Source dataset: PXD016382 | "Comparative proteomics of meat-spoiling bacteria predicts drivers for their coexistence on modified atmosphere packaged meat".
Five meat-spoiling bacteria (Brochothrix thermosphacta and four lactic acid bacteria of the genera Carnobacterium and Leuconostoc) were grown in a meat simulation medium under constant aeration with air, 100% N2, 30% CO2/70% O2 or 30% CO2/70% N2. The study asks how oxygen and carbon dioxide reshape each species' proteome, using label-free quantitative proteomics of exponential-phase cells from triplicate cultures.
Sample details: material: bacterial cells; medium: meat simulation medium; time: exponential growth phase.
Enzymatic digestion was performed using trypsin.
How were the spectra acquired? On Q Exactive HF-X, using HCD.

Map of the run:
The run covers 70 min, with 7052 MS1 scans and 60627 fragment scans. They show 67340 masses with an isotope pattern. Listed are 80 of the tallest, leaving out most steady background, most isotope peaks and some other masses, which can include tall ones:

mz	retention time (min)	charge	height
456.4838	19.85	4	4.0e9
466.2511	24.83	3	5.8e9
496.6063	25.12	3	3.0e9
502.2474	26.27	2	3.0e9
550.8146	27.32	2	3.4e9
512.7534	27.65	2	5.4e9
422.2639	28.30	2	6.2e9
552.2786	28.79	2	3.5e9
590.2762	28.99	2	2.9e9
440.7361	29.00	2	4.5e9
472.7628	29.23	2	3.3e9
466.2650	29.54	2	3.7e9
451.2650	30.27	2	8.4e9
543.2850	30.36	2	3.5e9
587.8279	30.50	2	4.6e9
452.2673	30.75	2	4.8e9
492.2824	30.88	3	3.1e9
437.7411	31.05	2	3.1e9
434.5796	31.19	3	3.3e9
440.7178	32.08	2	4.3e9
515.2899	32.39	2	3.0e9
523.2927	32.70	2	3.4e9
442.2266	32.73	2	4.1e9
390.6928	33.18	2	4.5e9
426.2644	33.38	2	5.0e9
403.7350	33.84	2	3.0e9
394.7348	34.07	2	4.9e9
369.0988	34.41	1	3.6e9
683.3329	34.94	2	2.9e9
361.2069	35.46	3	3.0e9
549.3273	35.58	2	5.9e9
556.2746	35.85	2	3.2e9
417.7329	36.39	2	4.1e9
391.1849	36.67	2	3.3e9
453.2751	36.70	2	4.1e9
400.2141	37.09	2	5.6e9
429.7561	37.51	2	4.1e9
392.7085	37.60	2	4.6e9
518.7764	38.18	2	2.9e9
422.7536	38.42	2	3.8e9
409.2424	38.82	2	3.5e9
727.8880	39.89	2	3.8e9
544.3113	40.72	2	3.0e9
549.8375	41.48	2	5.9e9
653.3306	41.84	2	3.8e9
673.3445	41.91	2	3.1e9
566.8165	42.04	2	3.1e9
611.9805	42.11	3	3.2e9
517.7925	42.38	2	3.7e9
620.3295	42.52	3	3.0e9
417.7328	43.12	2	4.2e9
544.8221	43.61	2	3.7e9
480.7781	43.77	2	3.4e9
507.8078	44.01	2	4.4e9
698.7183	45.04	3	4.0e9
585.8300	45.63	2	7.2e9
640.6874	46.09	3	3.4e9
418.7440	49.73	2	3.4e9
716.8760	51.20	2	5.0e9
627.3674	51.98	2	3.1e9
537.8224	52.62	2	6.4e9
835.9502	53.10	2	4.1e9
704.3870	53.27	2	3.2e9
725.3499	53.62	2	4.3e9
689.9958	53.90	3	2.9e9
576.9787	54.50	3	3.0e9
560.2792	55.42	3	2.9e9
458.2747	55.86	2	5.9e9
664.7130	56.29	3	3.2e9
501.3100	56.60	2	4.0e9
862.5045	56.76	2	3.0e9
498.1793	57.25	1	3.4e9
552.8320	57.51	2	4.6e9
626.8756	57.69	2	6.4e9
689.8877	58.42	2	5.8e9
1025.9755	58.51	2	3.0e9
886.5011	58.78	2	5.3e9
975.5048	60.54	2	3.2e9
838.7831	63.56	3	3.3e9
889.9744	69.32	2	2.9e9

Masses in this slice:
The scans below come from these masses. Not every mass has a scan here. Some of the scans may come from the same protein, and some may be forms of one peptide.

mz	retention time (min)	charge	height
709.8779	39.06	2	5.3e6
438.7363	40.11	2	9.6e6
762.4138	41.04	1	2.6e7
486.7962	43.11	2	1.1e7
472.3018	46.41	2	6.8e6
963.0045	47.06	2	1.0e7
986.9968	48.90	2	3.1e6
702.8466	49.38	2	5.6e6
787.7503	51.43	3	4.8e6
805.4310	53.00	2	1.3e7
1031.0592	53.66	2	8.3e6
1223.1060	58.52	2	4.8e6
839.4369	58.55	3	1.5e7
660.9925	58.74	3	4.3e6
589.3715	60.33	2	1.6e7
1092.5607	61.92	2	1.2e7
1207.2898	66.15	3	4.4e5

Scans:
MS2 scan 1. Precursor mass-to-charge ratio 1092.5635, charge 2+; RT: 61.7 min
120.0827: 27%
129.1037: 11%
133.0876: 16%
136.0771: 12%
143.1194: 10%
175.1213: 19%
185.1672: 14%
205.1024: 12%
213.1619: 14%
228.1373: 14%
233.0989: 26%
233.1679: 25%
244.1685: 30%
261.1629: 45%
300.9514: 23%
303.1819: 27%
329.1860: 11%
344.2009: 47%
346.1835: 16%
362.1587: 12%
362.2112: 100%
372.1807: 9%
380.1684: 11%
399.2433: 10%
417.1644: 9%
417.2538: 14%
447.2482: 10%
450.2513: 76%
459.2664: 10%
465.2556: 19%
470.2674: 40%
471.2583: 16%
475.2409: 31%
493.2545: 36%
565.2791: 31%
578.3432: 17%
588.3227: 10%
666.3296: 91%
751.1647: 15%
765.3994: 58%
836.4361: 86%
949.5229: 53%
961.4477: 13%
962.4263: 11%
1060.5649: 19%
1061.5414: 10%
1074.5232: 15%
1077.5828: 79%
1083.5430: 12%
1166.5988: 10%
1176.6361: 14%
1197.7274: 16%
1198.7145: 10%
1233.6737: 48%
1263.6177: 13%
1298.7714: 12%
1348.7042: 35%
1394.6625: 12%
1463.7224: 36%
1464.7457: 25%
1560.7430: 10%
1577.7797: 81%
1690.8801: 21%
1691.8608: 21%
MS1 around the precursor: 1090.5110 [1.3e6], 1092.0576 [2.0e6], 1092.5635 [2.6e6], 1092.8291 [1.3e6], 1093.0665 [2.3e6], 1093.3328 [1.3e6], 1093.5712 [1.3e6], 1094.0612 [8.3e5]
Interpretation: LFTMINDDGVQLAVTDFGAR picked at isotope +1 (prob. 90%)
From: Maltose epimerase (KIJ07_03305, A0ABS7V249)
Ions assigned:
120.0827: 27% [immonium F]
129.1037: 11% [?]
133.0876: 16% [?]
136.0771: 12% [?]
143.1194: 10% [?]
175.1213: 19% [y1]
185.1672: 14% [?]
205.1024: 12% [int(TM-CO)]
213.1619: 14% [?]
228.1373: 14% [int(IN)]
233.0989: 26% [int(TM)]
233.1679: 25% [a2]
244.1685: 30% [?]
261.1629: 45% [b2]
300.9514: 23% [?]
303.1819: 27% [y3]
329.1860: 11% [?]
344.2009: 47% [b3-H2O]
346.1835: 16% [int(TMI)]
362.1587: 12% [int(FTM-H2O)]
362.2112: 100% [b3]
372.1807: 9% [?]
380.1684: 11% [int(FTM)]
399.2433: 10% [?]
417.1644: 9% [?]
417.2538: 14% [?]
447.2482: 10% [?]
450.2513: 76% [y4]
459.2664: 10% [?]
465.2556: 19% [a4]
470.2674: 40% [?]
471.2583: 16% [?]
475.2409: 31% [b4-H2O]
493.2545: 36% [b4]
565.2791: 31% [y5]
578.3432: 17% [?]
588.3227: 10% [?]
666.3296: 91% [y6]
751.1647: 15% [?]
765.3994: 58% [y7]
836.4361: 86% [y8]
949.5229: 53% [y9]
961.4477: 13% [?]
962.4263: 11% [?]
1060.5649: 19% [y10-NH3]
1061.5414: 10% [?]
1074.5232: 15% [?]
1077.5828: 79% [y10]
1083.5430: 12% [parent-NH3(2+)]
1166.5988: 10% [?]
1176.6361: 14% [?]
1197.7274: 16% [?]
1198.7145: 10% [?]
1233.6737: 48% [y12]
1263.6177: 13% [?]
1298.7714: 12% [?]
1348.7042: 35% [y13]
1394.6625: 12% [?]
1463.7224: 36% [y14]
1464.7457: 25% [?]
1560.7430: 10% [y15-NH3]
1577.7797: 81% [y15]
1690.8801: 21% [?]
1691.8608: 21% [?]

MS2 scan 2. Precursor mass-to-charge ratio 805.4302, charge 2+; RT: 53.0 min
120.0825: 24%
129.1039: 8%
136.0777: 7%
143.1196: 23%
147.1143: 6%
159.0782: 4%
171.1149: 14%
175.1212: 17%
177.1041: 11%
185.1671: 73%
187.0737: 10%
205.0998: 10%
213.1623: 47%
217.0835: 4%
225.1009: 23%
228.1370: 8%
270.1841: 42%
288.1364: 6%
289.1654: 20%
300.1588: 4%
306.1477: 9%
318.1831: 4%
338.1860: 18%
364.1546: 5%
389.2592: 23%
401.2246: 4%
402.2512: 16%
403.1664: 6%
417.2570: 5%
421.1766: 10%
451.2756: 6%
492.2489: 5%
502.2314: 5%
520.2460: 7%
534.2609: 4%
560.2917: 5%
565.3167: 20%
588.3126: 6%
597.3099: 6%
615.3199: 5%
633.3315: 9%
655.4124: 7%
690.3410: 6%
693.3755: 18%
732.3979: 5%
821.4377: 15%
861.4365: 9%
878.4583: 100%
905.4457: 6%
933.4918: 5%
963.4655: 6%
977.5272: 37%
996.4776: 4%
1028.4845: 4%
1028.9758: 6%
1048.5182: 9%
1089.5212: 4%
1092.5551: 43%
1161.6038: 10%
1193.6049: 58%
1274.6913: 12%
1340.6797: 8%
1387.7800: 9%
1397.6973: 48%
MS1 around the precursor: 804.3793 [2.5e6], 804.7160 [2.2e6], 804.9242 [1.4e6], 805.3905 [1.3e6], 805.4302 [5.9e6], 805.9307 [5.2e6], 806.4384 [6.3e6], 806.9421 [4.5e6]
Interpretation: VLGFTDVGQQYLNR (prob. 99%)
From: tRNA(Met) cytidine acetate ligase (tmcAL, A0AB35FXI6)
Ions assigned:
120.0825: 24% [immonium F]
129.1039: 8% [?]
136.0777: 7% [immonium Y]
143.1196: 23% [int(LG-CO)]
147.1143: 6% [?]
159.0782: 4% [?]
171.1149: 14% [int(LG)]
175.1212: 17% [y1]
177.1041: 11% [int(GF-CO)]
185.1671: 73% [a2]
187.0737: 10% [?]
205.0998: 10% [int(GF)]
213.1623: 47% [b2]
217.0835: 4% [int(TD)]
225.1009: 23% [?]
228.1370: 8% [int(LN)]
270.1841: 42% [b3]
288.1364: 6% [int(GFT-H2O)]
289.1654: 20% [y2]
300.1588: 4% [?]
306.1477: 9% [int(GFT)]
318.1831: 4% [int(LGF)]
338.1860: 18% [?]
364.1546: 5% [int(FTD)]
389.2592: 23% [a4]
401.2246: 4% [?]
402.2512: 16% [y3]
403.1664: 6% [?]
417.2570: 5% [b4]
421.1766: 10% [int(GFTD)]
451.2756: 6% [?]
492.2489: 5% [?]
502.2314: 5% [?]
520.2460: 7% [?]
534.2609: 4% [?]
560.2917: 5% [?]
565.3167: 20% [y4]
588.3126: 6% [?]
597.3099: 6% [y10(2+)]
615.3199: 5% [b6-H2O]
633.3315: 9% [b6]
655.4124: 7% [?]
690.3410: 6% [y12-H2O(2+)]
693.3755: 18% [y5]
732.3979: 5% [b7]
821.4377: 15% [y6]
861.4365: 9% [y7-NH3]
878.4583: 100% [y7]
905.4457: 6% [?]
933.4918: 5% [?]
963.4655: 6% [?]
977.5272: 37% [y8]
996.4776: 4% [?]
1028.4845: 4% [?]
1028.9758: 6% [?]
1048.5182: 9% [?]
1089.5212: 4% [?]
1092.5551: 43% [y9]
1161.6038: 10% [?]
1193.6049: 58% [y10]
1274.6913: 12% [?]
1340.6797: 8% [y11]
1387.7800: 9% [?]
1397.6973: 48% [y12]

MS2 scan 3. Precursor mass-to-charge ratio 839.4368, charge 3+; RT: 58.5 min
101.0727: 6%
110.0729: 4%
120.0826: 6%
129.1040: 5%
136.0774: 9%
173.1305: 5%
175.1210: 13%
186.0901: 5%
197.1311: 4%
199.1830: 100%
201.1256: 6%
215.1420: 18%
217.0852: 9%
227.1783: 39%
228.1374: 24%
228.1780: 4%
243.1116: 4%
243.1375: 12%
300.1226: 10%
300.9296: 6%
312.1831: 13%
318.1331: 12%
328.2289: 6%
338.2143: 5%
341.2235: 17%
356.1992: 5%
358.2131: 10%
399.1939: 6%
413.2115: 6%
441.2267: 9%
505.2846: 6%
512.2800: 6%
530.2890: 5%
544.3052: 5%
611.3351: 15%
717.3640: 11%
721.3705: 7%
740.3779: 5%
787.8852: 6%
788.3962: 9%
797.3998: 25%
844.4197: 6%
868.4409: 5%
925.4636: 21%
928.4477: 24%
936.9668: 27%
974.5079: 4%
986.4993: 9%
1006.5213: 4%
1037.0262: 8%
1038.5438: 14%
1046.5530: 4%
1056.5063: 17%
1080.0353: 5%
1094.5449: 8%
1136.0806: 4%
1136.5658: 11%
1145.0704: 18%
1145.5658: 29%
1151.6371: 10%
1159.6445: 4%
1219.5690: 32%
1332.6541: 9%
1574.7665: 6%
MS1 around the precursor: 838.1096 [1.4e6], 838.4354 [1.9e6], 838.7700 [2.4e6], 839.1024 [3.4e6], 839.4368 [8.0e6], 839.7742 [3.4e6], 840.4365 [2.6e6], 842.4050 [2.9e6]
Interpretation: LITDTVGQLNQIYQMGEGLEHR picked at isotope +1 (prob. 99%)
From: tRNA(Met) cytidine acetate ligase (tmcAL, A0AB35FXI6)
Ions assigned:
101.0727: 6% [immonium Q]
110.0729: 4% [immonium H]
120.0826: 6% [?]
129.1040: 5% [?]
136.0774: 9% [immonium Y]
173.1305: 5% [int(TV-CO)]
175.1210: 13% [y1]
186.0901: 5% [int(GQ)]
197.1311: 4% [int(IT-H2O)]
199.1830: 100% [a2]
201.1256: 6% [int(TV)]
215.1420: 18% [int(IT)]
217.0852: 9% [int(TD)]
227.1783: 39% [b2]
228.1374: 24% [int(LN)]
228.1780: 4% [?]
243.1116: 4% [int(NQ)]
243.1375: 12% [int(LE)]
300.1226: 10% [int(TDT-H2O)]
300.9296: 6% [?]
312.1831: 13% [y2]
318.1331: 12% [int(TDT)]
328.2289: 6% [b3]
338.2143: 5% [?]
341.2235: 17% [?]
356.1992: 5% [int(QLN)]
358.2131: 10% [?]
399.1939: 6% [?]
413.2115: 6% [?]
441.2267: 9% [y3]
505.2846: 6% [?]
512.2800: 6% [?]
530.2890: 5% [?]
544.3052: 5% [b5]
611.3351: 15% [y5]
717.3640: 11% [?]
721.3705: 7% [?]
740.3779: 5% [y6]
787.8852: 6% [y13(2+)]
788.3962: 9% [?]
797.3998: 25% [y7]
844.4197: 6% [y14(2+)]
868.4409: 5% [?]
925.4636: 21% [?]
928.4477: 24% [y8]
936.9668: 27% [y16(2+)]
974.5079: 4% [?]
986.4993: 9% [y17(2+)]
1006.5213: 4% [?]
1037.0262: 8% [y18(2+)]
1038.5438: 14% [?]
1046.5530: 4% [?]
1056.5063: 17% [y9]
1080.0353: 5% [?]
1094.5449: 8% [y19(2+)]
1136.0806: 4% [?]
1136.5658: 11% [y20-NH3(2+)]
1145.0704: 18% [y20(2+)]
1145.5658: 29% [y20(2+) iso1]
1151.6371: 10% [?]
1159.6445: 4% [?]
1219.5690: 32% [y10]
1332.6541: 9% [y11]
1574.7665: 6% [y13]

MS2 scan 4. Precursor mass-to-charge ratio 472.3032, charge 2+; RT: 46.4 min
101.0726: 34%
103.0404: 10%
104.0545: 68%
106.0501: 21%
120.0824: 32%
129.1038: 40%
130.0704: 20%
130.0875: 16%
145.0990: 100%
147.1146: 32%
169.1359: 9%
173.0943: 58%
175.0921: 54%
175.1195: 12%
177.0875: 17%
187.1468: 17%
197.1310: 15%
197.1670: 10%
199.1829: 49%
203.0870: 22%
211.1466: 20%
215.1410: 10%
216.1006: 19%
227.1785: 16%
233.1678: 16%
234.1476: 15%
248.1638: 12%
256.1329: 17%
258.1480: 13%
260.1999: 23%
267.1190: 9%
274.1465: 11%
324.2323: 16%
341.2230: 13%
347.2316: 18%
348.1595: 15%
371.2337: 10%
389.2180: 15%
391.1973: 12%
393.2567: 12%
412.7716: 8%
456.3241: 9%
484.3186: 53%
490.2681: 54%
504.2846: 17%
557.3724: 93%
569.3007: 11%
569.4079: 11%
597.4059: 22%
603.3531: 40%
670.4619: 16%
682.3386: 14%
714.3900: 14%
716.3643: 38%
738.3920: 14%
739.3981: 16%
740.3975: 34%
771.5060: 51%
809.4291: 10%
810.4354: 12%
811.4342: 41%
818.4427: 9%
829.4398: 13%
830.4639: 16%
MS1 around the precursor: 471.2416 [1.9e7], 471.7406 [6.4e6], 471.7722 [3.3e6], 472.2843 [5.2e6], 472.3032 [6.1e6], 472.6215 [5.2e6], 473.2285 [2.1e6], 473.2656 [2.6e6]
Interpretation: TATLPLISK (prob. 99%)
From: tRNA(Met) cytidine acetate ligase (tmcAL, A0AB35FXI6)
Ions assigned:
101.0726: 34% [?]
103.0404: 10% [?]
104.0545: 68% [?]
106.0501: 21% [?]
120.0824: 32% [?]
129.1038: 40% [y1-H2O]
130.0704: 20% [?]
130.0875: 16% [y1-NH3]
145.0990: 100% [a2]
147.1146: 32% [y1]
169.1359: 9% [?]
173.0943: 58% [b2]
175.0921: 54% [?]
175.1195: 12% [?]
177.0875: 17% [?]
187.1468: 17% [?]
197.1310: 15% [?]
197.1670: 10% [?]
199.1829: 49% [?]
203.0870: 22% [?]
211.1466: 20% [?]
215.1410: 10% [?]
216.1006: 19% [?]
227.1785: 16% [?]
233.1678: 16% [?]
234.1476: 15% [y2]
248.1638: 12% [?]
256.1329: 17% [b3-H2O]
258.1480: 13% [?]
260.1999: 23% [?]
267.1190: 9% [?]
274.1465: 11% [b3]
324.2323: 16% [int(LPL)]
341.2230: 13% [?]
347.2316: 18% [y3]
348.1595: 15% [?]
371.2337: 10% [?]
389.2180: 15% [?]
391.1973: 12% [?]
393.2567: 12% [?]
412.7716: 8% [y8-H2O(2+)]
456.3241: 9% [?]
484.3186: 53% [?]
490.2681: 54% [?]
504.2846: 17% [?]
557.3724: 93% [y5]
569.3007: 11% [?]
569.4079: 11% [?]
597.4059: 22% [?]
603.3531: 40% [?]
670.4619: 16% [y6]
682.3386: 14% [?]
714.3900: 14% [?]
716.3643: 38% [?]
738.3920: 14% [?]
739.3981: 16% [?]
740.3975: 34% [?]
771.5060: 51% [y7]
809.4291: 10% [?]
810.4354: 12% [?]
811.4342: 41% [?]
818.4427: 9% [?]
829.4398: 13% [?]
830.4639: 16% [?]

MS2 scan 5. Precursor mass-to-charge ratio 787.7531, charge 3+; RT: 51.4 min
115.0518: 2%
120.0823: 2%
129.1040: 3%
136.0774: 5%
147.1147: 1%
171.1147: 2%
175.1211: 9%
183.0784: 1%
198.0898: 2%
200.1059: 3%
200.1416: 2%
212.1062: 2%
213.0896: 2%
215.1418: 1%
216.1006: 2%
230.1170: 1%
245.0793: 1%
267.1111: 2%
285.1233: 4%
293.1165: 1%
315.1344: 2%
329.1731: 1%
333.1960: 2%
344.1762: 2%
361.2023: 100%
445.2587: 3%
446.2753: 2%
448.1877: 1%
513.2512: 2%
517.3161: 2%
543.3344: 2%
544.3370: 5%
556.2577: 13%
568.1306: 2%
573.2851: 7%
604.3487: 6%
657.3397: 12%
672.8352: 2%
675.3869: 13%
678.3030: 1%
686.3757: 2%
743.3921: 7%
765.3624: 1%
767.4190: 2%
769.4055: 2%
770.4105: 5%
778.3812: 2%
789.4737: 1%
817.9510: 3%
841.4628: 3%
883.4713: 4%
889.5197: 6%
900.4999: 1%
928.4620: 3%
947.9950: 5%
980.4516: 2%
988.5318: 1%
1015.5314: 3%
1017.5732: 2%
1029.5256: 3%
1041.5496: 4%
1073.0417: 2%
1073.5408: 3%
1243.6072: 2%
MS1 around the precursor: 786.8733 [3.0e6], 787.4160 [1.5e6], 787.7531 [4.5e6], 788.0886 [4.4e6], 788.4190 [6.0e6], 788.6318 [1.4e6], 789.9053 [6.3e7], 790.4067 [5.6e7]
Interpretation: VAAGYHDTLLSDTQTIASASAIR (prob. 99%)
From: tRNA(Met) cytidine acetate ligase (tmcAL, A0AB35FXI6)
Ions assigned:
115.0518: 2% [?]
120.0823: 2% [?]
129.1040: 3% [?]
136.0774: 5% [immonium Y]
147.1147: 1% [?]
171.1147: 2% [b2]
175.1211: 9% [y1]
183.0784: 1% [?]
198.0898: 2% [?]
200.1059: 3% [int(AAG)]
200.1416: 2% [?]
212.1062: 2% [int(ASA-H2O)]
213.0896: 2% [?]
215.1418: 1% [?]
216.1006: 2% [?]
230.1170: 1% [int(ASA)]
245.0793: 1% [?]
267.1111: 2% [?]
285.1233: 4% [?]
293.1165: 1% [?]
315.1344: 2% [?]
329.1731: 1% [?]
333.1960: 2% [?]
344.1762: 2% [?]
361.2023: 100% [?]
445.2587: 3% [y9(2+)]
446.2753: 2% [y4]
448.1877: 1% [?]
513.2512: 2% [?]
517.3161: 2% [y5]
543.3344: 2% [?]
544.3370: 5% [?]
556.2577: 13% [?]
568.1306: 2% [?]
573.2851: 7% [?]
604.3487: 6% [y6]
657.3397: 12% [?]
672.8352: 2% [b13(2+)]
675.3869: 13% [y7]
678.3030: 1% [?]
686.3757: 2% [?]
743.3921: 7% [?]
765.3624: 1% [?]
767.4190: 2% [?]
769.4055: 2% [?]
770.4105: 5% [?]
778.3812: 2% [b15-H2O(2+)]
789.4737: 1% [?]
817.9510: 3% [?]
841.4628: 3% [?]
883.4713: 4% [?]
889.5197: 6% [y9]
900.4999: 1% [?]
928.4620: 3% [b9]
947.9950: 5% [?]
980.4516: 2% [?]
988.5318: 1% [?]
1015.5314: 3% [?]
1017.5732: 2% [y10]
1029.5256: 3% [?]
1041.5496: 4% [b10]
1073.0417: 2% [?]
1073.5408: 3% [?]
1243.6072: 2% [b12]
Looks chimeric with: GALHDEAASAGYETFAIPDGVGGR, 3+, precursor 787.72. Ions: y7 at 657.34, b8 at 765.36, y9 at 841.46, b11 at 980.45, y10 at 988.53

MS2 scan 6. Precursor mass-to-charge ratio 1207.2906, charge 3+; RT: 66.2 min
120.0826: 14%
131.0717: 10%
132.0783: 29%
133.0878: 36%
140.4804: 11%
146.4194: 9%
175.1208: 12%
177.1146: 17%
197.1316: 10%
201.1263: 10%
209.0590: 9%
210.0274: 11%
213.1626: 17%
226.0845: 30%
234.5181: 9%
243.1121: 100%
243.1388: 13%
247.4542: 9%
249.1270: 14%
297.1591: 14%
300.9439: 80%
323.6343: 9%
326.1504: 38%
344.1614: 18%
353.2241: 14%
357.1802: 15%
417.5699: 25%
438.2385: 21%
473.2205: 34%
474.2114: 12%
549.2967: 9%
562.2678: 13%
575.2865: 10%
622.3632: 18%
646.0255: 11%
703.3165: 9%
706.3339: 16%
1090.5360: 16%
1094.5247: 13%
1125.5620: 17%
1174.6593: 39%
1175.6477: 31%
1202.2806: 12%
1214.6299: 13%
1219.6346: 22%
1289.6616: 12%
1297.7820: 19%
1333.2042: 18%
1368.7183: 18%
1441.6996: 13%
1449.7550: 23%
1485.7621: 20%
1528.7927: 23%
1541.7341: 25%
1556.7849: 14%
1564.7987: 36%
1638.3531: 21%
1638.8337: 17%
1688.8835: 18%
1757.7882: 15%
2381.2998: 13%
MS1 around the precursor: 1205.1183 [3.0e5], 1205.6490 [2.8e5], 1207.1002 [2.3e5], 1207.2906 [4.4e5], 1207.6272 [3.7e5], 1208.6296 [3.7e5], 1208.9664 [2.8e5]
Interpretation: NQTFASAYANLLETETGFKLEDPN[+0.9840]DILALGYAK picked at isotope +1 (prob. 45%) or NQTFASAYAN[+0.9840]LLETETGFKLEDPNDILALGYAK picked at isotope +1 (prob. 40%)
From: tRNA(Met) cytidine acetate ligase (tmcAL, A0AB35FXI6)
Ions assigned for the leading candidate:
120.0826: 14% [immonium F]
131.0717: 10% [?]
132.0783: 29% [?]
133.0878: 36% [?]
140.4804: 11% [?]
146.4194: 9% [?]
175.1208: 12% [?]
177.1146: 17% [?]
197.1316: 10% [?]
201.1263: 10% [y2-NH3]
209.0590: 9% [?]
210.0274: 11% [?]
213.1626: 17% [?]
226.0845: 30% [b2-NH3]
234.5181: 9% [?]
243.1121: 100% [b2]
243.1388: 13% [int(LE)]
247.4542: 9% [?]
249.1270: 14% [int(TF)]
297.1591: 14% [?]
300.9439: 80% [?]
323.6343: 9% [?]
326.1504: 38% [b3-H2O]
344.1614: 18% [b3]
353.2241: 14% [?]
357.1802: 15% [?]
417.5699: 25% [?]
438.2385: 21% [y4]
473.2205: 34% [b4-H2O]
474.2114: 12% [b4-NH3]
549.2967: 9% [?]
562.2678: 13% [b5]
575.2865: 10% [?]
622.3632: 18% [y6]
646.0255: 11% [?]
703.3165: 9% [b7-NH3]
706.3339: 16% [?]
1090.5360: 16% [?]
1094.5247: 13% [?]
1125.5620: 17% [?]
1174.6593: 39% [?]
1175.6477: 31% [y11]
1202.2806: 12% [?]
1214.6299: 13% [?]
1219.6346: 22% [y22(2+)]
1289.6616: 12% [?]
1297.7820: 19% [?]
1333.2042: 18% [y24(2+)]
1368.7183: 18% [y25(2+)]
1441.6996: 13% [?]
1449.7550: 23% [?]
1485.7621: 20% [y27(2+)]
1528.7927: 23% [?]
1541.7341: 25% [?]
1556.7849: 14% [?]
1564.7987: 36% [y29(2+)]
1638.3531: 21% [y30(2+)]
1638.8337: 17% [?]
1688.8835: 18% [y31(2+)]
1757.7882: 15% [?]
2381.2998: 13% [?]

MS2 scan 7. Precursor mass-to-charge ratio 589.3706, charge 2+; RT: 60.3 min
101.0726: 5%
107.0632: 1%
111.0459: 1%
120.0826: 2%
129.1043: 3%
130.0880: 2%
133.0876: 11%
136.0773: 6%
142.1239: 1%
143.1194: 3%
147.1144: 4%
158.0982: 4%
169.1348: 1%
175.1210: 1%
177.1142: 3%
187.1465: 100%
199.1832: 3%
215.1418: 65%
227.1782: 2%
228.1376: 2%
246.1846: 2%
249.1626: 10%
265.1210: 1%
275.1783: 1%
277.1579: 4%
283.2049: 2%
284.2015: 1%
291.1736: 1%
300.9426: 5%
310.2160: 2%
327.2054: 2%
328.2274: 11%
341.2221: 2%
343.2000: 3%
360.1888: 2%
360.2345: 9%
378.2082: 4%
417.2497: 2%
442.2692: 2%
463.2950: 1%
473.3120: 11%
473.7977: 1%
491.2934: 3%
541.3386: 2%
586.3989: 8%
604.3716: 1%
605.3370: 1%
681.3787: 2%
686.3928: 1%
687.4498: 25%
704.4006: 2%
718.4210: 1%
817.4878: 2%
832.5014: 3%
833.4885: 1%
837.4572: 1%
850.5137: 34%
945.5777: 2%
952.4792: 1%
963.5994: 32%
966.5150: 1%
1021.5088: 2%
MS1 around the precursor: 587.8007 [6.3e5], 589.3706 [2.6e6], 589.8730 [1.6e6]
Interpretation: TLLYTLLNVK (prob. 99%)
From: tRNA(Met) cytidine acetate ligase (tmcAL, A0AB35FXI6)
Ions assigned:
101.0726: 5% [?]
107.0632: 1% [?]
111.0459: 1% [?]
120.0826: 2% [?]
129.1043: 3% [y1-H2O]
130.0880: 2% [y1-NH3]
133.0876: 11% [?]
136.0773: 6% [immonium Y]
142.1239: 1% [?]
143.1194: 3% [?]
147.1144: 4% [y1]
158.0982: 4% [?]
169.1348: 1% [?]
175.1210: 1% [?]
177.1142: 3% [?]
187.1465: 100% [a2]
199.1832: 3% [int(LL-CO)]
215.1418: 65% [b2]
227.1782: 2% [int(LL)]
228.1376: 2% [int(LN)]
246.1846: 2% [y2]
249.1626: 10% [int(LY-CO)]
265.1210: 1% [int(YT)]
275.1783: 1% [?]
277.1579: 4% [int(LY)]
283.2049: 2% [?]
284.2015: 1% [?]
291.1736: 1% [?]
300.9426: 5% [?]
310.2160: 2% [b3-H2O]
327.2054: 2% [int(LNV)]
328.2274: 11% [b3]
341.2221: 2% [int(LLN)]
343.2000: 3% [y3-NH3]
360.1888: 2% [?]
360.2345: 9% [?]
378.2082: 4% [int(LYT)]
417.2497: 2% [y7-NH3(2+)]
442.2692: 2% [int(TLLN)]
463.2950: 1% [a4]
473.3120: 11% [y4]
473.7977: 1% [?]
491.2934: 3% [b4]
541.3386: 2% [?]
586.3989: 8% [y5]
604.3716: 1% [?]
605.3370: 1% [?]
681.3787: 2% [?]
686.3928: 1% [?]
687.4498: 25% [y6]
704.4006: 2% [?]
718.4210: 1% [?]
817.4878: 2% [?]
832.5014: 3% [y7-H2O]
833.4885: 1% [y7-NH3]
837.4572: 1% [?]
850.5137: 34% [y7]
945.5777: 2% [?]
952.4792: 1% [?]
963.5994: 32% [y8]
966.5150: 1% [?]
1021.5088: 2% [?]

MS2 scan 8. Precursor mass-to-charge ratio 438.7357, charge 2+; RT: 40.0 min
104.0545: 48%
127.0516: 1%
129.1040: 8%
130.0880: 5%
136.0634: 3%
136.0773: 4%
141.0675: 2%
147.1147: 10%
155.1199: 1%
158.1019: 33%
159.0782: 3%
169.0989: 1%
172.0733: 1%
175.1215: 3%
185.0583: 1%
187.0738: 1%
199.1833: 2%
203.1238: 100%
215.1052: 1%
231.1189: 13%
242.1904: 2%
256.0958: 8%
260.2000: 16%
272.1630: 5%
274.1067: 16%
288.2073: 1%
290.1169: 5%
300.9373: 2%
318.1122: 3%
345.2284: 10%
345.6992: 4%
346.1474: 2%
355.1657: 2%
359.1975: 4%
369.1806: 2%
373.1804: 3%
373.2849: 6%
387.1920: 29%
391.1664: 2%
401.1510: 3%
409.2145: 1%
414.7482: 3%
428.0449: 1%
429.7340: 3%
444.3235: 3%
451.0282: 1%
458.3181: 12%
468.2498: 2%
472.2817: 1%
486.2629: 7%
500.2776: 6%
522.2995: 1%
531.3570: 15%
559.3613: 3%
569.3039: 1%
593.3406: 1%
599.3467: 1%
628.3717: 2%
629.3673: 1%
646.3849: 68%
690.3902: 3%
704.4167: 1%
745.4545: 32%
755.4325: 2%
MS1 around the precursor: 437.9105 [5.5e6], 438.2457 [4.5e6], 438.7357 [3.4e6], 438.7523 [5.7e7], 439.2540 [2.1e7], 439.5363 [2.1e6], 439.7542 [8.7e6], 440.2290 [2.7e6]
Interpretation: GEPALFDK (prob. 90%)
From: tRNA(Met) cytidine acetate ligase (tmcAL, A0AB35FXI6)
Ions assigned:
104.0545: 48% [?]
127.0516: 1% [?]
129.1040: 8% [y1-H2O]
130.0880: 5% [y1-NH3]
136.0634: 3% [?]
136.0773: 4% [?]
141.0675: 2% [?]
147.1147: 10% [y1]
155.1199: 1% [?]
158.1019: 33% [?]
159.0782: 3% [a2]
169.0989: 1% [?]
172.0733: 1% [?]
175.1215: 3% [?]
185.0583: 1% [?]
187.0738: 1% [b2]
199.1833: 2% [?]
203.1238: 100% [?]
215.1052: 1% [?]
231.1189: 13% [?]
242.1904: 2% [?]
256.0958: 8% [?]
260.2000: 16% [?]
272.1630: 5% [?]
274.1067: 16% [?]
288.2073: 1% [?]
290.1169: 5% [?]
300.9373: 2% [?]
318.1122: 3% [?]
345.2284: 10% [?]
345.6992: 4% [y6(2+)]
346.1474: 2% [?]
355.1657: 2% [b4]
359.1975: 4% [?]
369.1806: 2% [?]
373.1804: 3% [?]
373.2849: 6% [?]
387.1920: 29% [?]
391.1664: 2% [?]
401.1510: 3% [?]
409.2145: 1% [y3]
414.7482: 3% [?]
428.0449: 1% [?]
429.7340: 3% [?]
444.3235: 3% [?]
451.0282: 1% [?]
458.3181: 12% [?]
468.2498: 2% [b5]
472.2817: 1% [?]
486.2629: 7% [?]
500.2776: 6% [?]
522.2995: 1% [y4]
531.3570: 15% [?]
559.3613: 3% [?]
569.3039: 1% [?]
593.3406: 1% [y5]
599.3467: 1% [?]
628.3717: 2% [?]
629.3673: 1% [?]
646.3849: 68% [?]
690.3902: 3% [y6]
704.4167: 1% [?]
745.4545: 32% [?]
755.4325: 2% [?]

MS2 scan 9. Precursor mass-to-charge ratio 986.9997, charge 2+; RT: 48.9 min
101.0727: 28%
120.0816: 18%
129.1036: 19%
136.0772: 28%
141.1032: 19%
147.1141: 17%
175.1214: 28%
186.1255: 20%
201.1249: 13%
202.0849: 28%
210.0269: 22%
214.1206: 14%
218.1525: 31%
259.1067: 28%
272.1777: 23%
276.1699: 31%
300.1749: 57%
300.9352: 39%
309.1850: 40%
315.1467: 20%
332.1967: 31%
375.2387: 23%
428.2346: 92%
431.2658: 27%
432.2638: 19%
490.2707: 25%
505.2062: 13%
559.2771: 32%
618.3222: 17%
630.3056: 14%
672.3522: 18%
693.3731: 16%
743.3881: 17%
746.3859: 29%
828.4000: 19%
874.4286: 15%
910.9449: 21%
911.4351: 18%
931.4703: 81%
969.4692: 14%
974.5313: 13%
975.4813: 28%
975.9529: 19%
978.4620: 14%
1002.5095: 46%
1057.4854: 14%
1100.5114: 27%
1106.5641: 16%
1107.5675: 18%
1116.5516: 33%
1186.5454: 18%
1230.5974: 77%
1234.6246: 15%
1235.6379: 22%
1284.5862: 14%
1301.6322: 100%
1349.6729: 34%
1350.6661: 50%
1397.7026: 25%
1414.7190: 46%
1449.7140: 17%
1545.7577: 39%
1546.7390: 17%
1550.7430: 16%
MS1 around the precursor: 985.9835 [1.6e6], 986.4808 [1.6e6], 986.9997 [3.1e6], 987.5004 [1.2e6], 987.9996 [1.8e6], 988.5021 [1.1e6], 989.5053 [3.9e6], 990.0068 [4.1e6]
Interpretation: LWQMLANNAGQQQDVTR (prob. 99%)
From: tRNA(Met) cytidine acetate ligase (tmcAL, A0AB35FXI6)
Ions assigned:
101.0727: 28% [immonium Q]
120.0816: 18% [?]
129.1036: 19% [?]
136.0772: 28% [?]
141.1032: 19% [?]
147.1141: 17% [?]
175.1214: 28% [y1]
186.1255: 20% [?]
201.1249: 13% [int(VT)]
202.0849: 28% [?]
210.0269: 22% [?]
214.1206: 14% [?]
218.1525: 31% [?]
259.1067: 28% [?]
272.1777: 23% [a2]
276.1699: 31% [y2]
300.1749: 57% [b2]
300.9352: 39% [?]
309.1850: 40% [?]
315.1467: 20% [int(WQ)]
332.1967: 31% [?]
375.2387: 23% [y3]
428.2346: 92% [b3]
431.2658: 27% [?]
432.2638: 19% [?]
490.2707: 25% [y4]
505.2062: 13% [?]
559.2771: 32% [b4]
618.3222: 17% [y5]
630.3056: 14% [?]
672.3522: 18% [b5]
693.3731: 16% [?]
743.3881: 17% [?]
746.3859: 29% [y6]
828.4000: 19% [y15-H2O(2+)]
874.4286: 15% [?]
910.9449: 21% [?]
911.4351: 18% [?]
931.4703: 81% [y8]
969.4692: 14% [?]
974.5313: 13% [?]
975.4813: 28% [?]
975.9529: 19% [?]
978.4620: 14% [?]
1002.5095: 46% [y9]
1057.4854: 14% [?]
1100.5114: 27% [?]
1106.5641: 16% [?]
1107.5675: 18% [?]
1116.5516: 33% [y10]
1186.5454: 18% [?]
1230.5974: 77% [y11]
1234.6246: 15% [?]
1235.6379: 22% [?]
1284.5862: 14% [?]
1301.6322: 100% [y12]
1349.6729: 34% [?]
1350.6661: 50% [?]
1397.7026: 25% [y13-NH3]
1414.7190: 46% [y13]
1449.7140: 17% [?]
1545.7577: 39% [y14]
1546.7390: 17% [?]
1550.7430: 16% [?]
Looks chimeric with: NSGYTVDGAMSQQTVVNAK, 2+, precursor 985.48. Ions: y1 at 147.11, b2 at 202.08, y2 at 218.15, b3 at 259.11, y3 at 332.20, y4 at 431.27, y9 at 974.53

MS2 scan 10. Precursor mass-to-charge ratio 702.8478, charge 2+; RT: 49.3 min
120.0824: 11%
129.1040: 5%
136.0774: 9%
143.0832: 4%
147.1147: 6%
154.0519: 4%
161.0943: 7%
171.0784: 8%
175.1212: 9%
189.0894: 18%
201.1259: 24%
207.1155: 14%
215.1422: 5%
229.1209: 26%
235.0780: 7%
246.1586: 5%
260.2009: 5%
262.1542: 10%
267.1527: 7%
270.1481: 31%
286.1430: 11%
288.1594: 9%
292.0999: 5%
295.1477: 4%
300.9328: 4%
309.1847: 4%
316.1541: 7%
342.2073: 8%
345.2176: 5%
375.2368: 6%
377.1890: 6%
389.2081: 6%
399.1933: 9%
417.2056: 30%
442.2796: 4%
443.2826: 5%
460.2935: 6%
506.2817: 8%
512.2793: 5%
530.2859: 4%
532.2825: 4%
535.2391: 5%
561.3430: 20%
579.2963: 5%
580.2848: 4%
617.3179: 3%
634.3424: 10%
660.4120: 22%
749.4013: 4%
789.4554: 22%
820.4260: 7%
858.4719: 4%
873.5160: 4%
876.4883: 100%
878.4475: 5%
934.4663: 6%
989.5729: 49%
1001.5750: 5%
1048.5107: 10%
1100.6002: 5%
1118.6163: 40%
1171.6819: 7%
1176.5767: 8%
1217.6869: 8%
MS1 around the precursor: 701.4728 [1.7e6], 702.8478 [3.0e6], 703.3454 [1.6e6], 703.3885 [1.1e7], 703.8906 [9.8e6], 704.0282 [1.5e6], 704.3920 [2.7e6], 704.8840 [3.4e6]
Interpretation: DLGANNWQMISR (prob. 50%) or DLGANNWQMLSR (prob. 50%)
The sequence fits with Ile and with Leu.
From: ABC transporter permease (KII88_06615, A0AB35G0H7)
Ions assigned for the leading candidate:
120.0824: 11% [?]
129.1040: 5% [?]
136.0774: 9% [?]
143.0832: 4% [?]
147.1147: 6% [?]
154.0519: 4% [?]
161.0943: 7% [?]
171.0784: 8% [?]
175.1212: 9% [y1]
189.0894: 18% [?]
201.1259: 24% [a2]
207.1155: 14% [?]
215.1422: 5% [?]
229.1209: 26% [b2]
235.0780: 7% [?]
246.1586: 5% [?]
260.2009: 5% [?]
262.1542: 10% [y2]
267.1527: 7% [?]
270.1481: 31% [?]
286.1430: 11% [b3]
288.1594: 9% [?]
292.0999: 5% [?]
295.1477: 4% [?]
300.9328: 4% [?]
309.1847: 4% [?]
316.1541: 7% [?]
342.2073: 8% [?]
345.2176: 5% [?]
375.2368: 6% [y3]
377.1890: 6% [?]
389.2081: 6% [?]
399.1933: 9% [?]
417.2056: 30% [?]
442.2796: 4% [?]
443.2826: 5% [?]
460.2935: 6% [?]
506.2817: 8% [y4]
512.2793: 5% [?]
530.2859: 4% [?]
532.2825: 4% [?]
535.2391: 5% [?]
561.3430: 20% [?]
579.2963: 5% [?]
580.2848: 4% [?]
617.3179: 3% [y5-NH3]
634.3424: 10% [y5]
660.4120: 22% [?]
749.4013: 4% [?]
789.4554: 22% [?]
820.4260: 7% [y6]
858.4719: 4% [?]
873.5160: 4% [?]
876.4883: 100% [?]
878.4475: 5% [?]
934.4663: 6% [y7]
989.5729: 49% [?]
1001.5750: 5% [?]
1048.5107: 10% [y8]
1100.6002: 5% [?]
1118.6163: 40% [?]
1171.6819: 7% [?]
1176.5767: 8% [y10]
1217.6869: 8% [?]
Looks chimeric with: TSVEISEVTTLAR, 2+, precursor 703.39. Ions: b2 at 189.09, y2 at 246.16, b3 at 288.16, b4 at 417.21, y4 at 460.29, b5 at 530.29, y5 at 561.34, y6 at 660.41, y7 at 789.46, y8 at 876.49, y9 at 989.57, y10 at 1118.62, y11 at 1217.69

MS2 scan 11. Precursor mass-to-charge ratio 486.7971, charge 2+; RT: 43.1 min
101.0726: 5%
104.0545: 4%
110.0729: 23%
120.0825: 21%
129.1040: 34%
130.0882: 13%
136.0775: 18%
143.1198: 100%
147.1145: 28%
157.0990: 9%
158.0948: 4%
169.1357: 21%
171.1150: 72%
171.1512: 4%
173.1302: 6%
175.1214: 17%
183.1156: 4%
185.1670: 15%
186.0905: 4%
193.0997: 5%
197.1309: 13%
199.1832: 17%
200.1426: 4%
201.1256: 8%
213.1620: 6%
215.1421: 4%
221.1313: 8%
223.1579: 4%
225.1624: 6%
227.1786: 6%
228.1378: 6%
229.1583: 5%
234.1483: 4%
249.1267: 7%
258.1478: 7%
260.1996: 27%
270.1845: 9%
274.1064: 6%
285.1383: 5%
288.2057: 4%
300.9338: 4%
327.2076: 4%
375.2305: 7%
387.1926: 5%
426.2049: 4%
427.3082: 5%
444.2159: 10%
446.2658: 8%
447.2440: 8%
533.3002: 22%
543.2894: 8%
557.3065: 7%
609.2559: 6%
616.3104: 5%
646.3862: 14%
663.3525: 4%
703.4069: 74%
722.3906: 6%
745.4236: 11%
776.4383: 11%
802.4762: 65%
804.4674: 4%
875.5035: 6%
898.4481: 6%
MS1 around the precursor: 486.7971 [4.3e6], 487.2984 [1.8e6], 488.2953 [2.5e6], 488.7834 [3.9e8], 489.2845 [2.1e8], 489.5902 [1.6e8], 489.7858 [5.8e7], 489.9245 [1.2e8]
Interpretation: AVVGLSADIK (prob. 99%)
From: tRNA(Met) cytidine acetate ligase (tmcAL, A0AB35FXI6)
Ions assigned:
101.0726: 5% [?]
104.0545: 4% [?]
110.0729: 23% [?]
120.0825: 21% [?]
129.1040: 34% [y1-H2O]
130.0882: 13% [y1-NH3]
136.0775: 18% [?]
143.1198: 100% [a2]
147.1145: 28% [y1]
157.0990: 9% [int(VG)]
158.0948: 4% [?]
169.1357: 21% [?]
171.1150: 72% [b2]
171.1512: 4% [?]
173.1302: 6% [int(LS-CO)]
175.1214: 17% [?]
183.1156: 4% [int(LS-H2O)]
185.1670: 15% [?]
186.0905: 4% [?]
193.0997: 5% [?]
197.1309: 13% [?]
199.1832: 17% [?]
200.1426: 4% [?]
201.1256: 8% [int(LS)]
213.1620: 6% [?]
215.1421: 4% [?]
221.1313: 8% [?]
223.1579: 4% [?]
225.1624: 6% [?]
227.1786: 6% [?]
228.1378: 6% [?]
229.1583: 5% [?]
234.1483: 4% [?]
249.1267: 7% [?]
258.1478: 7% [y5-H2O(2+)]
260.1996: 27% [y2]
270.1845: 9% [b3]
274.1064: 6% [int(SAD)]
285.1383: 5% [?]
288.2057: 4% [?]
300.9338: 4% [?]
327.2076: 4% [b4]
375.2305: 7% [y3]
387.1926: 5% [int(LSAD)]
426.2049: 4% [?]
427.3082: 5% [?]
444.2159: 10% [?]
446.2658: 8% [y4]
447.2440: 8% [?]
533.3002: 22% [y5]
543.2894: 8% [?]
557.3065: 7% [?]
609.2559: 6% [?]
616.3104: 5% [?]
646.3862: 14% [y6]
663.3525: 4% [?]
703.4069: 74% [y7]
722.3906: 6% [?]
745.4236: 11% [?]
776.4383: 11% [?]
802.4762: 65% [y8]
804.4674: 4% [?]
875.5035: 6% [?]
898.4481: 6% [?]

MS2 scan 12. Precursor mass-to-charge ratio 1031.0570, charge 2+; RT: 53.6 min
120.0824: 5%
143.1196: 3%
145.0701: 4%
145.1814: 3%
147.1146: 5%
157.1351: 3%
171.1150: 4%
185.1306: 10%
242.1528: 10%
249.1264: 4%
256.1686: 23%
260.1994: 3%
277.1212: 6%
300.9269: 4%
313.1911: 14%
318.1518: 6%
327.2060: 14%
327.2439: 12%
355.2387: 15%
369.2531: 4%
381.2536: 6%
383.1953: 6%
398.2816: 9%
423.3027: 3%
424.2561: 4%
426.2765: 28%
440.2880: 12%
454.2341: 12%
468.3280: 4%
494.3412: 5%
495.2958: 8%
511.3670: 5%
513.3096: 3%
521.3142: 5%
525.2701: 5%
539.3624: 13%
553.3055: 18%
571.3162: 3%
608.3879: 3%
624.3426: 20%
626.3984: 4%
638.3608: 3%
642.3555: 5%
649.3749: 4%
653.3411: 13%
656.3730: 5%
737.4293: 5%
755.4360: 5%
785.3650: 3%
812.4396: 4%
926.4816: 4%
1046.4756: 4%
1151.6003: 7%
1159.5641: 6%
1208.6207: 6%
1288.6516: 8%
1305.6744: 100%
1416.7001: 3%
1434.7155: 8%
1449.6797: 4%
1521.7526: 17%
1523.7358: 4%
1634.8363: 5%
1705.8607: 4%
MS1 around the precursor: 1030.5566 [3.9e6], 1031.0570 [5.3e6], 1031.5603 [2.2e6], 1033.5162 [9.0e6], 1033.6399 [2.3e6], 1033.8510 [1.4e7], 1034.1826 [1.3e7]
Interpretation: LAAVALSEPGPQNYQNFIK picked at isotope +1 (prob. 99%)
From: tRNA(Met) cytidine acetate ligase (tmcAL, A0AB35FXI6)
Ions assigned:
120.0824: 5% [immonium F]
143.1196: 3% [int(AV-CO)]
145.0701: 4% [?]
145.1814: 3% [?]
147.1146: 5% [y1]
157.1351: 3% [a2]
171.1150: 4% [int(AV)]
185.1306: 10% [b2]
242.1528: 10% [int(AAV)]
249.1264: 4% [?]
256.1686: 23% [b3]
260.1994: 3% [y2]
277.1212: 6% [?]
300.9269: 4% [?]
313.1911: 14% [int(AAVA)]
318.1518: 6% [?]
327.2060: 14% [?]
327.2439: 12% [a4]
355.2387: 15% [b4]
369.2531: 4% [?]
381.2536: 6% [?]
383.1953: 6% [?]
398.2816: 9% [a5]
423.3027: 3% [?]
424.2561: 4% [?]
426.2765: 28% [b5]
440.2880: 12% [?]
454.2341: 12% [?]
468.3280: 4% [?]
494.3412: 5% [?]
495.2958: 8% [?]
511.3670: 5% [a6]
513.3096: 3% [?]
521.3142: 5% [y4]
525.2701: 5% [?]
539.3624: 13% [b6]
553.3055: 18% [?]
571.3162: 3% [?]
608.3879: 3% [b7-H2O]
624.3426: 20% [?]
626.3984: 4% [b7]
638.3608: 3% [?]
642.3555: 5% [?]
649.3749: 4% [y5]
653.3411: 13% [y11(2+)]
656.3730: 5% [?]
737.4293: 5% [b8-H2O]
755.4360: 5% [b8]
785.3650: 3% [?]
812.4396: 4% [y6]
926.4816: 4% [y7]
1046.4756: 4% [?]
1151.6003: 7% [y9]
1159.5641: 6% [?]
1208.6207: 6% [y10]
1288.6516: 8% [y11-NH3]
1305.6744: 100% [y11]
1416.7001: 3% [y12-H2O]
1434.7155: 8% [y12]
1449.6797: 4% [?]
1521.7526: 17% [y13]
1523.7358: 4% [?]
1634.8363: 5% [y14]
1705.8607: 4% [y15]

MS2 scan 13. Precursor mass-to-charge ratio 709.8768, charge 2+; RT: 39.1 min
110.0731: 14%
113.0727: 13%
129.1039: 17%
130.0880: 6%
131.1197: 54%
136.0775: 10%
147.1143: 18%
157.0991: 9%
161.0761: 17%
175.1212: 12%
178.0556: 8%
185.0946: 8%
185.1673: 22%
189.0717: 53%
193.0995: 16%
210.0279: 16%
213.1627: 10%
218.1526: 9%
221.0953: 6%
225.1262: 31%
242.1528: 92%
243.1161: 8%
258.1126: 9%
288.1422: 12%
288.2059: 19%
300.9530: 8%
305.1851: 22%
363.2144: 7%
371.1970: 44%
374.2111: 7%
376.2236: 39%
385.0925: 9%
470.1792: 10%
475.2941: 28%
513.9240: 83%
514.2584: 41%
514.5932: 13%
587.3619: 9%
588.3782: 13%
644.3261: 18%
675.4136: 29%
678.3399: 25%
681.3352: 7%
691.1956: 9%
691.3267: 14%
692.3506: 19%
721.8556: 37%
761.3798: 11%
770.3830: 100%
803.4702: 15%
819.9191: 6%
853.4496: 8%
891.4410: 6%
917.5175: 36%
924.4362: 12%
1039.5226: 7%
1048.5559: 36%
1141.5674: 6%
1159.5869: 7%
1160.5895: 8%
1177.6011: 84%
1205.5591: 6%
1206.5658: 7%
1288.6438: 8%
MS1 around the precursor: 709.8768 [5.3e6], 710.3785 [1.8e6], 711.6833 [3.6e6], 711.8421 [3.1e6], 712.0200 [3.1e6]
Interpretation: LQEMNQSIVASAK (prob. 99%)
From: ABC transporter permease (KII88_06615, A0AB35G0H7)
Ions assigned:
110.0731: 14% [?]
113.0727: 13% [?]
129.1039: 17% [y1-H2O]
130.0880: 6% [y1-NH3]
131.1197: 54% [?]
136.0775: 10% [?]
147.1143: 18% [y1]
157.0991: 9% [?]
161.0761: 17% [?]
175.1212: 12% [?]
178.0556: 8% [?]
185.0946: 8% [?]
185.1673: 22% [?]
189.0717: 53% [?]
193.0995: 16% [?]
210.0279: 16% [?]
213.1627: 10% [?]
218.1526: 9% [y2]
221.0953: 6% [?]
225.1262: 31% [b2-NH3]
242.1528: 92% [b2]
243.1161: 8% [?]
258.1126: 9% [?]
288.1422: 12% [?]
288.2059: 19% [?]
300.9530: 8% [?]
305.1851: 22% [y3]
363.2144: 7% [?]
371.1970: 44% [b3]
374.2111: 7% [?]
376.2236: 39% [y4]
385.0925: 9% [?]
470.1792: 10% [?]
475.2941: 28% [y5]
513.9240: 83% [?]
514.2584: 41% [?]
514.5932: 13% [?]
587.3619: 9% [?]
588.3782: 13% [y6]
644.3261: 18% [y12-H2O(2+)]
675.4136: 29% [y7]
678.3399: 25% [?]
681.3352: 7% [?]
691.1956: 9% [?]
691.3267: 14% [?]
692.3506: 19% [?]
721.8556: 37% [?]
761.3798: 11% [?]
770.3830: 100% [?]
803.4702: 15% [y8]
819.9191: 6% [?]
853.4496: 8% [?]
891.4410: 6% [?]
917.5175: 36% [y9]
924.4362: 12% [?]
1039.5226: 7% [?]
1048.5559: 36% [y10]
1141.5674: 6% [?]
1159.5869: 7% [y11-H2O]
1160.5895: 8% [y11-H2O iso1]
1177.6011: 84% [y11]
1205.5591: 6% [?]
1206.5658: 7% [?]
1288.6438: 8% [y12-NH3]

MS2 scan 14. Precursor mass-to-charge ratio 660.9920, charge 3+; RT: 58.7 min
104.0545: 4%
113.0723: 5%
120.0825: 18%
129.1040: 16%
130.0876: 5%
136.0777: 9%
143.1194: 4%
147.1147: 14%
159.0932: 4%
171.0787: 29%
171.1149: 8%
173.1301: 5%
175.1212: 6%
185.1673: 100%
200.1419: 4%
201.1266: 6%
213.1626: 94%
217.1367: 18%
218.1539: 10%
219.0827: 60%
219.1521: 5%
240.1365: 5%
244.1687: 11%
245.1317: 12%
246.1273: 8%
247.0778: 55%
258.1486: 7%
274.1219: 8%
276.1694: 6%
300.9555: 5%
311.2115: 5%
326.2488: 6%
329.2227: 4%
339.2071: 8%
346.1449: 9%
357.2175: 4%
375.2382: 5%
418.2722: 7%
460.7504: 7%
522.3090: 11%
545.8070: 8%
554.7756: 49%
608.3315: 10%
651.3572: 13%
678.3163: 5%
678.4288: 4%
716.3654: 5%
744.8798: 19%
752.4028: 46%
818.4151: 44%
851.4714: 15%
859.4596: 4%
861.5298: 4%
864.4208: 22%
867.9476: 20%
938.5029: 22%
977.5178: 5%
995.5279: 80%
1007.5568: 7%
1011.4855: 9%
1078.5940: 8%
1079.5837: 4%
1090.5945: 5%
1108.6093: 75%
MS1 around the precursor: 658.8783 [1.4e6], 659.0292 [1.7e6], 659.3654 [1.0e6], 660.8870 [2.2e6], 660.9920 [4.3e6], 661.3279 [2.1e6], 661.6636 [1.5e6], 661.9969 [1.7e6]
Interpretation: DMVFGSEHADVDFLSLAK (prob. 99%)
From: tRNA(Met) cytidine acetate ligase (tmcAL, A0AB35FXI6)
Ions assigned:
104.0545: 4% [immonium M]
113.0723: 5% [?]
120.0825: 18% [immonium F]
129.1040: 16% [y1-H2O]
130.0876: 5% [y1-NH3]
136.0777: 9% [?]
143.1194: 4% [?]
147.1147: 14% [y1]
159.0932: 4% [?]
171.0787: 29% [?]
171.1149: 8% [?]
173.1301: 5% [?]
175.1212: 6% [?]
185.1673: 100% [?]
200.1419: 4% [y2-H2O]
201.1266: 6% [y2-NH3]
213.1626: 94% [?]
217.1367: 18% [?]
218.1539: 10% [y2]
219.0827: 60% [a2]
219.1521: 5% [?]
240.1365: 5% [?]
244.1687: 11% [?]
245.1317: 12% [?]
246.1273: 8% [?]
247.0778: 55% [b2]
258.1486: 7% [?]
274.1219: 8% [?]
276.1694: 6% [?]
300.9555: 5% [?]
311.2115: 5% [?]
326.2488: 6% [?]
329.2227: 4% [?]
339.2071: 8% [?]
346.1449: 9% [b3]
357.2175: 4% [?]
375.2382: 5% [?]
418.2722: 7% [y4]
460.7504: 7% [?]
522.3090: 11% [?]
545.8070: 8% [?]
554.7756: 49% [?]
608.3315: 10% [y11(2+)]
651.3572: 13% [?]
678.3163: 5% [?]
678.4288: 4% [y6]
716.3654: 5% [y13(2+)]
744.8798: 19% [y14(2+)]
752.4028: 46% [?]
818.4151: 44% [y15(2+)]
851.4714: 15% [?]
859.4596: 4% [?]
861.5298: 4% [?]
864.4208: 22% [?]
867.9476: 20% [y16(2+)]
938.5029: 22% [?]
977.5178: 5% [?]
995.5279: 80% [?]
1007.5568: 7% [y9]
1011.4855: 9% [?]
1078.5940: 8% [y10]
1079.5837: 4% [?]
1090.5945: 5% [?]
1108.6093: 75% [?]
Looks chimeric with: LVIGSVTEFVTR, 2+, precursor 660.89. Ions: y1 at 175.12, b2 at 213.16, y2 at 276.17, b3 at 326.25, y3 at 375.24, y4 at 522.31, y5 at 651.36, y6 at 752.40, y7 at 851.47, y8 at 938.50, y9 at 995.53, y10 at 1108.61

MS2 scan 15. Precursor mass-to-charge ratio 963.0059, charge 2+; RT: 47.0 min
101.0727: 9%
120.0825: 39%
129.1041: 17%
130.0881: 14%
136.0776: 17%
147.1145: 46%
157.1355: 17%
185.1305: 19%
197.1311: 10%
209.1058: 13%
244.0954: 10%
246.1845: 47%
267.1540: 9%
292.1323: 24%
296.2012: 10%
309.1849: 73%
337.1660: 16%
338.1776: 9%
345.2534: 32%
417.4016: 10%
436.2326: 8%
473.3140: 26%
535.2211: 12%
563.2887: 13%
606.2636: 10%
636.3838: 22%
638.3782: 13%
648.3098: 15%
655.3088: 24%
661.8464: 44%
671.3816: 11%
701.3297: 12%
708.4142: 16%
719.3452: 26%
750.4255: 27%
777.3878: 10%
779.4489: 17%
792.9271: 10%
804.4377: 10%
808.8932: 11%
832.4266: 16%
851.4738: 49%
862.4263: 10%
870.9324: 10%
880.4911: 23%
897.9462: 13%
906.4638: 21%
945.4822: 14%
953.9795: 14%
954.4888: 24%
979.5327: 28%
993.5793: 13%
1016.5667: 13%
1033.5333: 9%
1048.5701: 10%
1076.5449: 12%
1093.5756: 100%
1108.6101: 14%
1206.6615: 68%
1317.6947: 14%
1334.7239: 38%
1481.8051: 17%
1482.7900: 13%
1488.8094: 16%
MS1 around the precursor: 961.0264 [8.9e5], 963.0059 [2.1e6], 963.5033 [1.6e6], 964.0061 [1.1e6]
Interpretation: IAN[+0.9840]GSFQLNQTNYQVVK (prob. 95%)
From: a variant or close relative of Maltose epimerase (KIJ07_03305, A0ABS7V249)
Ions assigned:
101.0727: 9% [immonium Q]
120.0825: 39% [immonium F]
129.1041: 17% [y1-H2O]
130.0881: 14% [y1-NH3]
136.0776: 17% [immonium Y]
147.1145: 46% [y1]
157.1355: 17% [a2]
185.1305: 19% [b2]
197.1311: 10% [?]
209.1058: 13% [?]
244.0954: 10% [int(AN[+0.9840]G)]
246.1845: 47% [y2]
267.1540: 9% [?]
292.1323: 24% [int(YQ)]
296.2012: 10% [?]
309.1849: 73% [?]
337.1660: 16% [?]
338.1776: 9% [?]
345.2534: 32% [y3]
417.4016: 10% [?]
436.2326: 8% [?]
473.3140: 26% [y4]
535.2211: 12% [?]
563.2887: 13% [?]
606.2636: 10% [?]
636.3838: 22% [y5]
638.3782: 13% [?]
648.3098: 15% [?]
655.3088: 24% [?]
661.8464: 44% [?]
671.3816: 11% [?]
701.3297: 12% [b7-H2O]
708.4142: 16% [?]
719.3452: 26% [b7]
750.4255: 27% [y6]
777.3878: 10% [?]
779.4489: 17% [?]
792.9271: 10% [?]
804.4377: 10% [a8]
808.8932: 11% [?]
832.4266: 16% [b8]
851.4738: 49% [y7]
862.4263: 10% [y15-NH3(2+)]
870.9324: 10% [?]
880.4911: 23% [?]
897.9462: 13% [y16-NH3(2+)]
906.4638: 21% [y16(2+)]
945.4822: 14% [?]
953.9795: 14% [?]
954.4888: 24% [parent-NH3(2+)]
979.5327: 28% [y8]
993.5793: 13% [?]
1016.5667: 13% [?]
1033.5333: 9% [?]
1048.5701: 10% [?]
1076.5449: 12% [y9-NH3]
1093.5756: 100% [y9]
1108.6101: 14% [?]
1206.6615: 68% [y10]
1317.6947: 14% [y11-NH3]
1334.7239: 38% [y11]
1481.8051: 17% [y12]
1482.7900: 13% [?]
1488.8094: 16% [?]

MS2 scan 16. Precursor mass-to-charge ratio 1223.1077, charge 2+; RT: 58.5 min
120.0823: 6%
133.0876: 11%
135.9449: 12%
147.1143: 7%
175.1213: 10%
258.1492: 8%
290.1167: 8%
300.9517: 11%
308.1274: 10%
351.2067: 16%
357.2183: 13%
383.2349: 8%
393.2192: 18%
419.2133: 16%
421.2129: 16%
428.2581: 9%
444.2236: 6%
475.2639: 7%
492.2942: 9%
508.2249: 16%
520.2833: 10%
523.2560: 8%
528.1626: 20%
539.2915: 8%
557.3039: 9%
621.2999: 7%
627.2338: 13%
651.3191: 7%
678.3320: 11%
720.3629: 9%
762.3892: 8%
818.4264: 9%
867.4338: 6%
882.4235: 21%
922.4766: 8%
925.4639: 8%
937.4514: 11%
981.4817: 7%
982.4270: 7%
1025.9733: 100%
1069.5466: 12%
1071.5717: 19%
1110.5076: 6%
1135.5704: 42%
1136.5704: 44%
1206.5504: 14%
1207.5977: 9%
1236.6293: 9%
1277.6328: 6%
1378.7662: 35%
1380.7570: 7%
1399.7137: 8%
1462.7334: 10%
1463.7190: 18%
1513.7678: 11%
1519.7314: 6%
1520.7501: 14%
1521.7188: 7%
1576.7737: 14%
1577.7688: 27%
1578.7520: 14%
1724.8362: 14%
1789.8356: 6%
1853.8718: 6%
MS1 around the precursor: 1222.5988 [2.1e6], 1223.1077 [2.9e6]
Interpretation: TTAPSVVVFTANFGDDYQLPM[+15.9949]R (prob. 60%)
From: a variant or close relative of Maltose epimerase (KIJ07_03305, A0ABS7V249), if the peptide is right
Ions assigned:
120.0823: 6% [immonium F]
133.0876: 11% [?]
135.9449: 12% [?]
147.1143: 7% [?]
175.1213: 10% [y1]
258.1492: 8% [?]
290.1167: 8% [?]
300.9517: 11% [?]
308.1274: 10% [?]
351.2067: 16% [?]
357.2183: 13% [?]
383.2349: 8% [?]
393.2192: 18% [?]
419.2133: 16% [y3]
421.2129: 16% [?]
428.2581: 9% [?]
444.2236: 6% [?]
475.2639: 7% [?]
492.2942: 9% [?]
508.2249: 16% [?]
520.2833: 10% [?]
523.2560: 8% [?]
528.1626: 20% [?]
539.2915: 8% [b6-H2O]
557.3039: 9% [b6]
621.2999: 7% [?]
627.2338: 13% [?]
651.3191: 7% [?]
678.3320: 11% [?]
720.3629: 9% [?]
762.3892: 8% [?]
818.4264: 9% [?]
867.4338: 6% [?]
882.4235: 21% [?]
922.4766: 8% [?]
925.4639: 8% [?]
937.4514: 11% [?]
981.4817: 7% [?]
982.4270: 7% [?]
1025.9733: 100% [?]
1069.5466: 12% [?]
1071.5717: 19% [?]
1110.5076: 6% [y9]
1135.5704: 42% [?]
1136.5704: 44% [?]
1206.5504: 14% [?]
1207.5977: 9% [?]
1236.6293: 9% [?]
1277.6328: 6% [?]
1378.7662: 35% [?]
1380.7570: 7% [?]
1399.7137: 8% [?]
1462.7334: 10% [?]
1463.7190: 18% [?]
1513.7678: 11% [?]
1519.7314: 6% [?]
1520.7501: 14% [?]
1521.7188: 7% [?]
1576.7737: 14% [?]
1577.7688: 27% [?]
1578.7520: 14% [?]
1724.8362: 14% [?]
1789.8356: 6% [y15]
1853.8718: 6% [?]

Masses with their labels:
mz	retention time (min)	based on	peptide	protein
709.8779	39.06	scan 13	LQEMNQSIVASAK	ABC transporter permease (A0AB35G0H7)
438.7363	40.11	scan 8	GEPALFDK	tmcAL
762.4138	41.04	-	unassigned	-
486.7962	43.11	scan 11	AVVGLSADIK	tmcAL
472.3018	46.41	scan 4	TATLPLISK	tmcAL
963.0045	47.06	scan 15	IAN[+0.9840]GSFQLNQTNYQVVK	a variant or close relative of Maltose epimerase (A0ABS7V249)
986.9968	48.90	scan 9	LWQMLANNAGQQQDVTR	tmcAL
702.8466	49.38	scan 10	DLGANNWQMISR (I or L uncertain)	ABC transporter permease (A0AB35G0H7)
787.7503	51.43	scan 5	VAAGYHDTLLSDTQTIASASAIR	tmcAL
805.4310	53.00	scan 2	VLGFTDVGQQYLNR	tmcAL
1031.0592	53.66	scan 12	LAAVALSEPGPQNYQNFIK picked at isotope +1	tmcAL
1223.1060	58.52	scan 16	TTAPSVVVFTANFGDDYQLPM[+15.9949]R (uncertain)	a variant or close relative of Maltose epimerase (A0ABS7V249), if the peptide is right
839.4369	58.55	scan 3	LITDTVGQLNQIYQMGEGLEHR picked at isotope +1	tmcAL
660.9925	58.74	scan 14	DMVFGSEHADVDFLSLAK	tmcAL
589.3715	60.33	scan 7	TLLYTLLNVK	tmcAL
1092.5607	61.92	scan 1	LFTMINDDGVQLAVTDFGAR picked at isotope +1	Maltose epimerase (A0ABS7V249)
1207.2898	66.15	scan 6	NQTFASAYANLLETETGFKLEDPN[+0.9840]DILALGYAK picked at isotope +1 (uncertain)	tmcAL

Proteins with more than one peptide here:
- Scans 1 and 15: 2 peptides of Maltose epimerase (KIJ07_03305, A0ABS7V249) or of its close relatives. Scan 16 may belong here too.
- Scans 2, 3, 4, 5, 6, 7, 8, 9, 11, 12 and 14: 11 peptides of tRNA(Met) cytidine acetate ligase (tmcAL, A0AB35FXI6). These scans cover residues 45-52, 97-114, 129-171, 178-200, 244-284, 299-308, 323-336, 340-348 and 367-383 of its 392 residues.
- Scans 10 and 13: 2 peptides of ABC transporter permease (KII88_06615, A0AB35G0H7). These scans cover residues 153-177 of its 275 residues.